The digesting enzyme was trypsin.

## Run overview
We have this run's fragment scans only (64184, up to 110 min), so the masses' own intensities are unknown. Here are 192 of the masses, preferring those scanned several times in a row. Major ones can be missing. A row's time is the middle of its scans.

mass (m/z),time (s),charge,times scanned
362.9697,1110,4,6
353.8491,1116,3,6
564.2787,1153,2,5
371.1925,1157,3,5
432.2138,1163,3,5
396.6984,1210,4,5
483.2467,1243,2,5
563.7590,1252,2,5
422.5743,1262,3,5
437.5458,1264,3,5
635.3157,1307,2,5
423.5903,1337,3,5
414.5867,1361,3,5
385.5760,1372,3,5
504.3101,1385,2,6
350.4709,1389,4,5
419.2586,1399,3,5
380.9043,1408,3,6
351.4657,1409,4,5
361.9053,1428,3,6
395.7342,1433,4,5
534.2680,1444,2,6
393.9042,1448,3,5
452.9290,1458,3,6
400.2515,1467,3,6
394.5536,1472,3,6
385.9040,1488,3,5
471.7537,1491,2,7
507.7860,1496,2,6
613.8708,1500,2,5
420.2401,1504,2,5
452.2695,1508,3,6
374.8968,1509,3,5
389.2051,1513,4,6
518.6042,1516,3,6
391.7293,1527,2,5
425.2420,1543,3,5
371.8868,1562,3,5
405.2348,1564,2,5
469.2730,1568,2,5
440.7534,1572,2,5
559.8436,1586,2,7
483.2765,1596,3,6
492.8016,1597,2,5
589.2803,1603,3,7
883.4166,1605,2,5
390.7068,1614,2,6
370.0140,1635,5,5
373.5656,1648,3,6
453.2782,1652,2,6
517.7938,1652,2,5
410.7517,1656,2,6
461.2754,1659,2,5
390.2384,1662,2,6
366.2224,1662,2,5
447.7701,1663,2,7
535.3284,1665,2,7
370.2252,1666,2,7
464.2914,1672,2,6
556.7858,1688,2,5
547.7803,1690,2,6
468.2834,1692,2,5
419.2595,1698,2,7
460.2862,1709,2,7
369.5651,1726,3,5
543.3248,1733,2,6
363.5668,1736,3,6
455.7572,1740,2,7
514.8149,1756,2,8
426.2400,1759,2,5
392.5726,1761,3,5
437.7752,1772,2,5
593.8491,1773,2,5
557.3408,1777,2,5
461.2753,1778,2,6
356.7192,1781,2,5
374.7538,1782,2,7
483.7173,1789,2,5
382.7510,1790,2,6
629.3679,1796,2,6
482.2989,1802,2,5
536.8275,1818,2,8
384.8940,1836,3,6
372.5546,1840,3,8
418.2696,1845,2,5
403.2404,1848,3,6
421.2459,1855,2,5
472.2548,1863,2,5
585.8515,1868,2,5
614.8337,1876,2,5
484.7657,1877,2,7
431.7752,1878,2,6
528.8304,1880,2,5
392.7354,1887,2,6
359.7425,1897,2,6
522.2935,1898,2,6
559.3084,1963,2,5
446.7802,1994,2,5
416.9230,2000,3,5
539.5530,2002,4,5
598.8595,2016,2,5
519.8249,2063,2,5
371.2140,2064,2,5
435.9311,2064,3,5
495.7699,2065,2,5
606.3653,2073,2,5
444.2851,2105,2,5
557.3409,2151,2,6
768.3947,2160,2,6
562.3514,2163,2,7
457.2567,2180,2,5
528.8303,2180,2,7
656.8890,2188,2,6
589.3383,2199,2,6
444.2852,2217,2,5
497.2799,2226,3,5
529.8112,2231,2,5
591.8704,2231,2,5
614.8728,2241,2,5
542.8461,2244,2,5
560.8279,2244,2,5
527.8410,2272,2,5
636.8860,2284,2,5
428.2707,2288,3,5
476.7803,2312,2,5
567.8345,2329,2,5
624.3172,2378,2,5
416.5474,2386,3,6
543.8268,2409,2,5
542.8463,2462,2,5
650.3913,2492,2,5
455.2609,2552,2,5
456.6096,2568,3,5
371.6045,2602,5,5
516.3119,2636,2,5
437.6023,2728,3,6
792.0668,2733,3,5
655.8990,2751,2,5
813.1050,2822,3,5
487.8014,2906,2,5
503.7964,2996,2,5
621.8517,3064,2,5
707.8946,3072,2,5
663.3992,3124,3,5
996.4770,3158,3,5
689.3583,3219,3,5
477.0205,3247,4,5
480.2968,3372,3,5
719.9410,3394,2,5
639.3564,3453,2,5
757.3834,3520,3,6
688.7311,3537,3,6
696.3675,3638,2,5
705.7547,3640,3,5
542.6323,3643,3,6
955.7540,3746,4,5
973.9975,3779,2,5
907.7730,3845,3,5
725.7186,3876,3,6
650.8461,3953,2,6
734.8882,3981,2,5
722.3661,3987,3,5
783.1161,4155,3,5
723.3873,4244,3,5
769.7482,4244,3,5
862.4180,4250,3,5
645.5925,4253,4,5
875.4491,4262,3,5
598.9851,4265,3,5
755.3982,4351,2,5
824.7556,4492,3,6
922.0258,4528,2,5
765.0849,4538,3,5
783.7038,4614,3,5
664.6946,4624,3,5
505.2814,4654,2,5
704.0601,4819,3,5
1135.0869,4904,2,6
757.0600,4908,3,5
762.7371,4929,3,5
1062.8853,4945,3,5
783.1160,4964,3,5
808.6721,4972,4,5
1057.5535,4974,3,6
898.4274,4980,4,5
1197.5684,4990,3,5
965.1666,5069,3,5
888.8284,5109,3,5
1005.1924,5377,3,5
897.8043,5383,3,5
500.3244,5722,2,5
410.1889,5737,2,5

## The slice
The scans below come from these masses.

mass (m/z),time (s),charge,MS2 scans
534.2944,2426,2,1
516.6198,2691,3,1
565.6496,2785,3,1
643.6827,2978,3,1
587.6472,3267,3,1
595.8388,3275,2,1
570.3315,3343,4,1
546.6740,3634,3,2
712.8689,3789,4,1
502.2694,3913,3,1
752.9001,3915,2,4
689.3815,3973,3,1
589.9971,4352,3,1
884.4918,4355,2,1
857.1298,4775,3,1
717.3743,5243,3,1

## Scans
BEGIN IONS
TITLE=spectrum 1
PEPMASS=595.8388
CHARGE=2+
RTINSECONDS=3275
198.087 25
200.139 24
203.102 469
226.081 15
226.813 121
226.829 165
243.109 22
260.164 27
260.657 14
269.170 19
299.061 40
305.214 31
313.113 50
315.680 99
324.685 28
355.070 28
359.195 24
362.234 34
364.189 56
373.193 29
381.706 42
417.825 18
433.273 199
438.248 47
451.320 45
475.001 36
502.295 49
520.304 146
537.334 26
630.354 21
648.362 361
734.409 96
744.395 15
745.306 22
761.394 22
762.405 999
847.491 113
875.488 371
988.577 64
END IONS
Annotated peaks:
y2 203.10
internal-QN 243.11
tag ion 305.21
b1 362.23
b2 433.27
b3-H2O 502.30
b3 520.30
b4-H2O 630.35
b4 648.36
a5 734.41
b5-H2O 744.40
b5 762.41
a6 847.49
b6 875.49
b7 988.58
ID: [TMTpro]-GASQNIIPS, confident, 99%

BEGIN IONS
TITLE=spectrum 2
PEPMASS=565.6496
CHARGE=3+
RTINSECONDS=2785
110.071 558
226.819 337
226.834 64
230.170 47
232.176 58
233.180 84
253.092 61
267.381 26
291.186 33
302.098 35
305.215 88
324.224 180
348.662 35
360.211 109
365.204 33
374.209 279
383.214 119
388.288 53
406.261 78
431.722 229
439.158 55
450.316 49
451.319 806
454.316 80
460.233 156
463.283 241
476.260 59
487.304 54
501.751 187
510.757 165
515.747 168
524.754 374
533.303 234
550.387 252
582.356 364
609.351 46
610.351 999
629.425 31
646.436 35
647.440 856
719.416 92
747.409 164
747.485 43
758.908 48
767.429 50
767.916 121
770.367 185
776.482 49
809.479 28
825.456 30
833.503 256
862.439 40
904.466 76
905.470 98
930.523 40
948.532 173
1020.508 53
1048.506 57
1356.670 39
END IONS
Annotated peaks:
H immonium 110.07
internal-HN[Deamidated] 253.09
internal-N[Deamidated]GE 302.10
tag ion 305.22
y3++ 324.22
b4-H2O++ 365.20
b4++ 374.21
b1 406.26
b5++ 431.72
internal-HN[Deamidated]GE 439.16
y1 451.32
b6++ 460.23
b2 463.28
b7-H2O++ 515.75
b7++ 524.75
y2 550.39
a3 582.36
b3 610.35
y3-H2O 629.43
y3 647.44
a4 719.42
b4 747.41
y4 776.48
y5 833.50
b5 862.44
y6-H2O 930.52
y6 948.53
a7 1020.51
b7 1048.51
ID: [TMTpro]-TGFHN[Deamidated]GEPVK[TMTpro], confident, 99%

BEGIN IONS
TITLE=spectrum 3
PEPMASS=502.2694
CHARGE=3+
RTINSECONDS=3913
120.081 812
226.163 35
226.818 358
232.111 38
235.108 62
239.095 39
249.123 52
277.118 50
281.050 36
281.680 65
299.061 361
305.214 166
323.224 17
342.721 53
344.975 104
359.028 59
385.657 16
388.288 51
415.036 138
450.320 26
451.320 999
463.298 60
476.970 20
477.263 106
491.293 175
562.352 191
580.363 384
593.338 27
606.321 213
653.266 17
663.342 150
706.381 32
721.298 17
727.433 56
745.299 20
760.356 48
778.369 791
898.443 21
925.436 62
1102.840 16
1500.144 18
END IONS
Annotated peaks:
F immonium 120.08
y1++ 226.16
internal-FE-CO 249.12
internal-FE 277.12
y2-H2O++ 281.68
tag ion 305.21
y1 451.32
a1 463.30
b1 491.29
y2-H2O 562.35
y2 580.36
b2 606.32
b3 663.34
y3 727.43
b4-H2O 760.36
b4 778.37
b5 925.44
ID: [TMTpro]-WDGDFEK[TMTpro], confident, 99%

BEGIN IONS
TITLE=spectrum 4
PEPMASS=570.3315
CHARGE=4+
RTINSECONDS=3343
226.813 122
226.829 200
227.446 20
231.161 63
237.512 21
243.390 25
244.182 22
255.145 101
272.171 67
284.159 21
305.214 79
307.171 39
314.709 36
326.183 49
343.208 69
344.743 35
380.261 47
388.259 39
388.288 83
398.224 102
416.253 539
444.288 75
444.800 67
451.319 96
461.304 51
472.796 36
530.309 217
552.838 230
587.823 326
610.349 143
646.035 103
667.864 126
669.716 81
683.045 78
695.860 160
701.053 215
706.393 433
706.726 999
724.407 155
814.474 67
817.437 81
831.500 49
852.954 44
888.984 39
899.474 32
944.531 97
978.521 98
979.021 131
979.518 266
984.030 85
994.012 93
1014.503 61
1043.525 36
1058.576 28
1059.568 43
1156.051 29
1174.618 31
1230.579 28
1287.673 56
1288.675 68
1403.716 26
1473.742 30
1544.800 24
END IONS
Annotated peaks:
b1++ 231.16
y2-NH3 255.15
y2 272.17
tag ion 305.21
b3-NH3++ 314.71
y3-NH3 326.18
y3 343.21
y4++ 388.26
b5++ 416.25
y5++ 444.80
b6++ 472.80
b7++ 530.31
y7++ 552.84
b8++ 587.82
y8++ 610.35
b12+++ 646.04
y9++ 667.86
b13+++ 669.72
b10++ 695.86
y10++ 724.41
b5-NH3 814.47
y12++ 817.44
b5 831.50
y13++ 852.95
ID: [TMTpro]-RIAADIDDSELK[TMTpro]APR, confident, 99%

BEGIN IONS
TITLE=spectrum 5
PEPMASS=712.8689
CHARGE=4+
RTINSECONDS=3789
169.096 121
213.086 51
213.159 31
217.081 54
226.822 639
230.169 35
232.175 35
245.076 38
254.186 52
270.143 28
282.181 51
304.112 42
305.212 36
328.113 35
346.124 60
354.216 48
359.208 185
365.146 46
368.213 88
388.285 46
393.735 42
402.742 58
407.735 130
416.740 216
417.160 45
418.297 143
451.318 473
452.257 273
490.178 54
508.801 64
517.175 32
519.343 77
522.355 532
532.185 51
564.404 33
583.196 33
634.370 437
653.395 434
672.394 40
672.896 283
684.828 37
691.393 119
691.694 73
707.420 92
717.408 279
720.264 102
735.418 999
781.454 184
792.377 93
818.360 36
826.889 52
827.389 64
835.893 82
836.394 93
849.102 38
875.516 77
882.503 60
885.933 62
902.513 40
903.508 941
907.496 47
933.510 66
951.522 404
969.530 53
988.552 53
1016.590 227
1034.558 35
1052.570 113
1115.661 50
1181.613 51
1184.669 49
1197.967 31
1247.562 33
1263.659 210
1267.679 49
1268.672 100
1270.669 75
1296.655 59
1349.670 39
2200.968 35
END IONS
Annotated peaks:
internal-PA 169.10
internal-IV 213.16
internal-TD 217.08
internal-DE 245.08
internal-TPA 270.14
internal-PAI 282.18
tag ion 305.21
b1 418.30
y1 451.32
b2 519.34
y2 522.36
b3 634.37
y3 653.40
a4 707.42
b4-H2O 717.41
b4 735.42
y4 781.45
a6 875.52
y5 882.50
b6 903.51
y6-H2O 951.52
y6 969.53
b7 1016.59
b8 1115.66
ID: [TMTpro]-LTDTPAIVTTDADEMSTQMAK[TMTpro] isolated at M+1, confident, 99%

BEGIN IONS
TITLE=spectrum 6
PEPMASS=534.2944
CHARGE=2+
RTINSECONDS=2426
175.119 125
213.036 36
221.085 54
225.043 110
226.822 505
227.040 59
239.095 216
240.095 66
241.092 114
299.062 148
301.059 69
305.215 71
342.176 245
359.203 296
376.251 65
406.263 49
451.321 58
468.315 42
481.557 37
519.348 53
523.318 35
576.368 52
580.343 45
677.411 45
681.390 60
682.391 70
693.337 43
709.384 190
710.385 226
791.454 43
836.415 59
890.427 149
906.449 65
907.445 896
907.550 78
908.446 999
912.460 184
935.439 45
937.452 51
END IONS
Annotated peaks:
y1 175.12
tag ion 305.22
y3-NH3 342.18
y3 359.20
b1 376.25
b2 523.32
b3 580.34
a4 681.39
b4 709.38
ID: [TMTpro]-AFGEPSR, probable, 95%

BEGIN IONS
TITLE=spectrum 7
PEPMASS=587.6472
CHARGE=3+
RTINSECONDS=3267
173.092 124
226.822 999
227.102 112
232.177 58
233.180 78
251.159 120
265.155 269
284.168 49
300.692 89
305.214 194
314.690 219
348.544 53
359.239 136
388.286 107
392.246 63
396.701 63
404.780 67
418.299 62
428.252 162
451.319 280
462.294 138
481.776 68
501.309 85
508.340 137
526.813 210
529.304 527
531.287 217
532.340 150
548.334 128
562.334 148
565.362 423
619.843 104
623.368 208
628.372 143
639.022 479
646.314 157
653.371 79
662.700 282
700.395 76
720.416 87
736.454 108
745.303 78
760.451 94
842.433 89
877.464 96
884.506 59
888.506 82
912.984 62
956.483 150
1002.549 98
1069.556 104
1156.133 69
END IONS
Annotated peaks:
b2++ 265.16
tag ion 305.21
b3++ 314.69
y3 359.24
b1 392.25
b5++ 428.25
a2 501.31
b2 529.30
y5 531.29
b3 628.37
y6 646.31
y8-CH4SO 842.43
y9-CH4SO 956.48
y10-CH4SO 1069.56
ID: [TMTpro]-SHVINM[Oxidation]LDGDALR, confident, 99%

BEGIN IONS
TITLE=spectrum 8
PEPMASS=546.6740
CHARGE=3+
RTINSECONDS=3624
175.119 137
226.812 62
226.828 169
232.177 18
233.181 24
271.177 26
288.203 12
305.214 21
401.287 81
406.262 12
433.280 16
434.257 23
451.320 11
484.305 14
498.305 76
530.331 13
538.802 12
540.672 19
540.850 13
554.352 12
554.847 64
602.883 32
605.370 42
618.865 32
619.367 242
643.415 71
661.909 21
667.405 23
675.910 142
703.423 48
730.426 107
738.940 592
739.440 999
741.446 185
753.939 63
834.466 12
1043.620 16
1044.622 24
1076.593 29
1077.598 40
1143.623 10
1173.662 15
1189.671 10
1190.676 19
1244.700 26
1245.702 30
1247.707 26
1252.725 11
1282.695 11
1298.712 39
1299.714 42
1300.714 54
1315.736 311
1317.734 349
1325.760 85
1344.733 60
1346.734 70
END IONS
Annotated peaks:
y1 175.12
y2-NH3 271.18
y2 288.20
tag ion 305.21
y3 401.29
a1 406.26
b1 434.26
b3++ 498.31
y4 530.33
prec-H2O+++ 540.67
b4++ 554.85
y7++ 602.88
b5++ 619.37
y5 643.42
b6++ 675.91
ID: [TMTpro]-EK[TMTpro]ELELIR, confident, 99%

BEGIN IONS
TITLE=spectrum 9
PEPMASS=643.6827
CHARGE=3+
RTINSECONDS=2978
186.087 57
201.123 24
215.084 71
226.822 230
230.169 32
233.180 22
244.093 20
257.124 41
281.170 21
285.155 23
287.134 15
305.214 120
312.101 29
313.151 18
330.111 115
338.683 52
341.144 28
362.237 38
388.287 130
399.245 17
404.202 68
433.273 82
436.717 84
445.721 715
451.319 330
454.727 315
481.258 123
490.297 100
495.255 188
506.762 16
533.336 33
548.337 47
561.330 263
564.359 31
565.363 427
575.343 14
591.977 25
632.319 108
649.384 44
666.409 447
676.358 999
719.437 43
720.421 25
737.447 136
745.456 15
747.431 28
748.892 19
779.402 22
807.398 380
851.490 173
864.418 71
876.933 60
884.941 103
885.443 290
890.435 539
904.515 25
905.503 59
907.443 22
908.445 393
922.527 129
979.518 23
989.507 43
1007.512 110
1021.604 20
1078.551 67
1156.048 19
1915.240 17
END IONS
Annotated peaks:
internal-AN 186.09
internal-TV 201.12
internal-GAD 244.09
internal-ANA 257.12
internal-VAN 285.16
internal-NAT 287.13
tag ion 305.21
b1 362.24
b2 433.27
y1 451.32
b3 490.30
a4 533.34
y2-NH3 548.34
b4 561.33
y2 565.36
y3-NH3 649.38
y3 666.41
b5 676.36
y4-H2O 719.44
y4-NH3 720.42
y4 737.45
y12++ 748.89
a6 779.40
b6 807.40
y5 851.49
b7-H2O 890.44
y6-H2O 904.52
y6-NH3 905.50
b7 908.45
y6 922.53
a8 979.52
b8-H2O 989.51
b8 1007.51
y7 1021.60
b9 1078.55
ID: [TMTpro]-GAGADMTVANATNK[TMTpro], confident, 99%

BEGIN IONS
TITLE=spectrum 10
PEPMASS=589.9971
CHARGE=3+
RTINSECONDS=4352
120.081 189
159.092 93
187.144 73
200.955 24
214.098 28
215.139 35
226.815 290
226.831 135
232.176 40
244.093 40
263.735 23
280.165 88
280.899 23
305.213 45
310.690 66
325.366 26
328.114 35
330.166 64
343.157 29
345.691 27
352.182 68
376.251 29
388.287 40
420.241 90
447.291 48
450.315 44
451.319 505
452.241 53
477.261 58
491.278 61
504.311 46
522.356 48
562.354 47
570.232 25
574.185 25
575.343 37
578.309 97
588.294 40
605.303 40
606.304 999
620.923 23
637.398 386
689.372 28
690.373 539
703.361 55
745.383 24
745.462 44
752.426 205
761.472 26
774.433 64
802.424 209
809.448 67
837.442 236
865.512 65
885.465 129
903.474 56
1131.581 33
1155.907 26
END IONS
Annotated peaks:
W immonium 159.09
internal-TL-CO 187.14
internal-TL 215.14
tag ion 305.21
y2-NH3++ 310.69
internal-TLD 330.17
b1 420.24
y1 451.32
b2 477.26
a3 578.31
b3-H2O 588.29
b3 606.30
y2 637.40
b4 703.36
y3 752.43
a5 774.43
b5 802.42
y4 865.51
b6-H2O 885.47
b6 903.47
b8 1131.58
ID: [TMTpro]-DGEPVTLDWK[TMTpro], confident, 99%

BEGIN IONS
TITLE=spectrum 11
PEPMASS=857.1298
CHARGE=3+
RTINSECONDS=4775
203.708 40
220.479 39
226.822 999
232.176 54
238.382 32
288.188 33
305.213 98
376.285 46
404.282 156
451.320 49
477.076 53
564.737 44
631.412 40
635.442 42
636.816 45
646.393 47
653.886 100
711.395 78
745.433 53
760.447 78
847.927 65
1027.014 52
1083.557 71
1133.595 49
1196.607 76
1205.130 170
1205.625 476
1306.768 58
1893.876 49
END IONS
Annotated peaks:
tag ion 305.21
a1 376.29
b1 404.28
y1 451.32
b3 631.41
y9++ 653.89
y10++ 711.40
b4 760.45
y16++ 1027.01
y17++ 1083.56
y9 1306.77
ID: [TMTpro]-VLNEMAADDALSEAVREK[TMTpro], probable, 90%

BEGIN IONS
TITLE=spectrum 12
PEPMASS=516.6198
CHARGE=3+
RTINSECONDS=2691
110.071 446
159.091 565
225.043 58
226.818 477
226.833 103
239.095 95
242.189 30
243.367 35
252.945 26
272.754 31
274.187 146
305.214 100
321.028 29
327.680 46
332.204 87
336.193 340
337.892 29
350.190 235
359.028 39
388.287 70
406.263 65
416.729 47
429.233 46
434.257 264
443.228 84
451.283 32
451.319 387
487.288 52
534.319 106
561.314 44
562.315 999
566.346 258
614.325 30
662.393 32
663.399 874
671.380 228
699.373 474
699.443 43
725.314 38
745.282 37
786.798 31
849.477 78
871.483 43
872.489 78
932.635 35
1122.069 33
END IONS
Annotated peaks:
H immonium 110.07
W immonium 159.09
tag ion 305.21
y3++ 332.20
b3++ 350.19
a1 406.26
y4-NH3++ 416.73
b1 434.26
b4++ 443.23
y1 451.32
a2 534.32
b2 562.32
y2 566.35
y3 663.40
a3 671.38
b3 699.37
y4 849.48
ID: [TMTpro]-EQHWPDK[TMTpro], confident, 99%

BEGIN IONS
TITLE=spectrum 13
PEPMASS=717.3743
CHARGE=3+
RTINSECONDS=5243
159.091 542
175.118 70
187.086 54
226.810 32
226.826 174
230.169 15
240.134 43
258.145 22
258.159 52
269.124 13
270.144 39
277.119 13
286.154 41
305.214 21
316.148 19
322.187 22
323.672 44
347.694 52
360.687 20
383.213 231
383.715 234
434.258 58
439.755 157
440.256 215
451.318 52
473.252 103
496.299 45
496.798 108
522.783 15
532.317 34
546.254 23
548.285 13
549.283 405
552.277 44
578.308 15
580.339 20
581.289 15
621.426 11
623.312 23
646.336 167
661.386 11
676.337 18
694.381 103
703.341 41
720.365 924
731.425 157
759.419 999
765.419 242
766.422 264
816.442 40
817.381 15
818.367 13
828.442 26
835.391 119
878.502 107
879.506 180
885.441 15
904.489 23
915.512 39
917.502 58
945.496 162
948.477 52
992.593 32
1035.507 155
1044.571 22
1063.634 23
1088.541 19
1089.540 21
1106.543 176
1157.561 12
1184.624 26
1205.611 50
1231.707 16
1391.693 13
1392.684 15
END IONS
Annotated peaks:
W immonium 159.09
y1 175.12
internal-VAS-H2O 240.13
internal-VAS 258.15
internal-WV-CO 258.16
internal-PAT 270.14
internal-FE 277.12
internal-WV 286.15
tag ion 305.21
internal-SID 316.15
y6++ 360.69
b1 434.26
internal-PATFE 546.25
b2 549.28
y4 552.28
y5 623.31
b3 646.34
y6-NH3 703.34
y6 720.37
a4 731.43
b4 759.42
y7-H2O 817.38
y7-NH3 818.37
y7 835.39
a5 917.50
b5 945.50
y8 948.48
y9 1035.51
b6 1044.57
y10-H2O 1088.54
y10-H2O 13C 1089.54
y10 1106.54
b8-H2O 1184.62
y11 1205.61
y12 1391.69
y12 13C 1392.68
ID: [TMTpro]-EDPLWVASIDPATFER, confident, 99%

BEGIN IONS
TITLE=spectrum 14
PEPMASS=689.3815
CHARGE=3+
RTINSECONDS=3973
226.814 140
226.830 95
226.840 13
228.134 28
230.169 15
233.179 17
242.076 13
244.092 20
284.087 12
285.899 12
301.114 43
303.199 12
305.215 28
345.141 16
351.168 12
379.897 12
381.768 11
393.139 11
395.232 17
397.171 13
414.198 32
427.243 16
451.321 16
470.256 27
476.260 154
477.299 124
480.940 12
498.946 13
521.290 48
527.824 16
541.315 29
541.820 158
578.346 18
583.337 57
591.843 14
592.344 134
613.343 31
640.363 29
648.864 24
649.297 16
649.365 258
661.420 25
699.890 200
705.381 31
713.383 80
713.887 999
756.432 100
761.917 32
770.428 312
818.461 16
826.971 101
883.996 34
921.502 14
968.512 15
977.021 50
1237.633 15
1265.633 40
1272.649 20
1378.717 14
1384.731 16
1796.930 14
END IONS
Annotated peaks:
tag ion 305.22
y1 451.32
b9++ 521.29
y8++ 613.34
y9++ 648.86
b6 770.43
ID: [Acetyl]-M[Oxidation]TRPILASLDLQAM[Oxidation]K[TMTpro], unlikely, 25%

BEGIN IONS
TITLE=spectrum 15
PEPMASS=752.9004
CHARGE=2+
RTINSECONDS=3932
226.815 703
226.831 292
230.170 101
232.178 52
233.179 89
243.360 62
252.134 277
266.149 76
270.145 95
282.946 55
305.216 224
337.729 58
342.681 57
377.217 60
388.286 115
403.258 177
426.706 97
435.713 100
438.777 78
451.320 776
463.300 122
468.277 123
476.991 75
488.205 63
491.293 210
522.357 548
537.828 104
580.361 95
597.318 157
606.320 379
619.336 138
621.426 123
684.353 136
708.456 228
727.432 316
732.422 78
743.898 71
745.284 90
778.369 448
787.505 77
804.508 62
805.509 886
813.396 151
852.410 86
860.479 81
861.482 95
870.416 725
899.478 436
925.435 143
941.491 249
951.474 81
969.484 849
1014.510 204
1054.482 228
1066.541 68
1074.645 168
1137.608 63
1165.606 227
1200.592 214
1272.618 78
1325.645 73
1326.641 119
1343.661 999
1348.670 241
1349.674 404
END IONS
The same neutral mass as scan 3, at another charge and at about the same time. Shared peaks include scan 3's b1, b2, b4, b5, y1, y2 and y3.
Annotated peaks:
tag ion 305.22
y1 451.32
a1 463.30
b1 491.29
y2 580.36
b2 606.32
y3 727.43
prec-H2O++ 743.90
b4 778.37
y5 899.48
b5 925.44
y6 1014.51
b6 1054.48
ID: [TMTpro]-WDGDFEK[TMTpro], confident, 98%

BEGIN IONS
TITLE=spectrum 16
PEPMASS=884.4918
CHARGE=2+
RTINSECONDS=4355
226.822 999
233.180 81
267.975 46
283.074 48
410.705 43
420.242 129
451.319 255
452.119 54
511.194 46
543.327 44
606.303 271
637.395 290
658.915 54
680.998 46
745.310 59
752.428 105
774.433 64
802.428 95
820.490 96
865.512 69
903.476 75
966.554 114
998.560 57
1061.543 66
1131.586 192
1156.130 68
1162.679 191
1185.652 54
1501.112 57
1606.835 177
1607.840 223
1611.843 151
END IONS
The same neutral mass as scan 10, in a different charge state and at about the same time. The peaks in common include scan 10's b3, b5, b6, b8, y1, y2, y3 and y4.
Annotated peaks:
b1 420.24
y1 451.32
b3 606.30
y2 637.40
y3 752.43
a5 774.43
b5 802.43
y4 865.51
b6 903.48
y5 966.55
b8 1131.59
y7 1162.68
ID: [TMTpro]-DGEPVTLDWK[TMTpro], confident, 99%

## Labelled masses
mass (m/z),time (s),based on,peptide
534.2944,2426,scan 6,[TMTpro]-AFGEPSR
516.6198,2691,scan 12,[TMTpro]-EQHWPDK[TMTpro]
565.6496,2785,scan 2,[TMTpro]-TGFHN[Deamidated]GEPVK[TMTpro]
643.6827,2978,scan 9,[TMTpro]-GAGADMTVANATNK[TMTpro]
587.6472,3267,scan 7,[TMTpro]-SHVINM[Oxidation]LDGDALR
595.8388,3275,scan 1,[TMTpro]-GASQNIIPS
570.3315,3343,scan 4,[TMTpro]-RIAADIDDSELK[TMTpro]APR
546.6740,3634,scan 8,[TMTpro]-EK[TMTpro]ELELIR
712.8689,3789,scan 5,[TMTpro]-LTDTPAIVTTDADEMSTQMAK[TMTpro] isolated at M+1
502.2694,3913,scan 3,[TMTpro]-WDGDFEK[TMTpro]
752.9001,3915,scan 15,[TMTpro]-WDGDFEK[TMTpro]
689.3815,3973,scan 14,[Acetyl]-M[Oxidation]TRPILASLDLQAM[Oxidation]K[TMTpro] (only a guess)
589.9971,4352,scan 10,[TMTpro]-DGEPVTLDWK[TMTpro]
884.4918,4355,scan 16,[TMTpro]-DGEPVTLDWK[TMTpro]
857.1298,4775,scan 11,[TMTpro]-VLNEMAADDALSEAVREK[TMTpro]
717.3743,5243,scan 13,[TMTpro]-EDPLWVASIDPATFER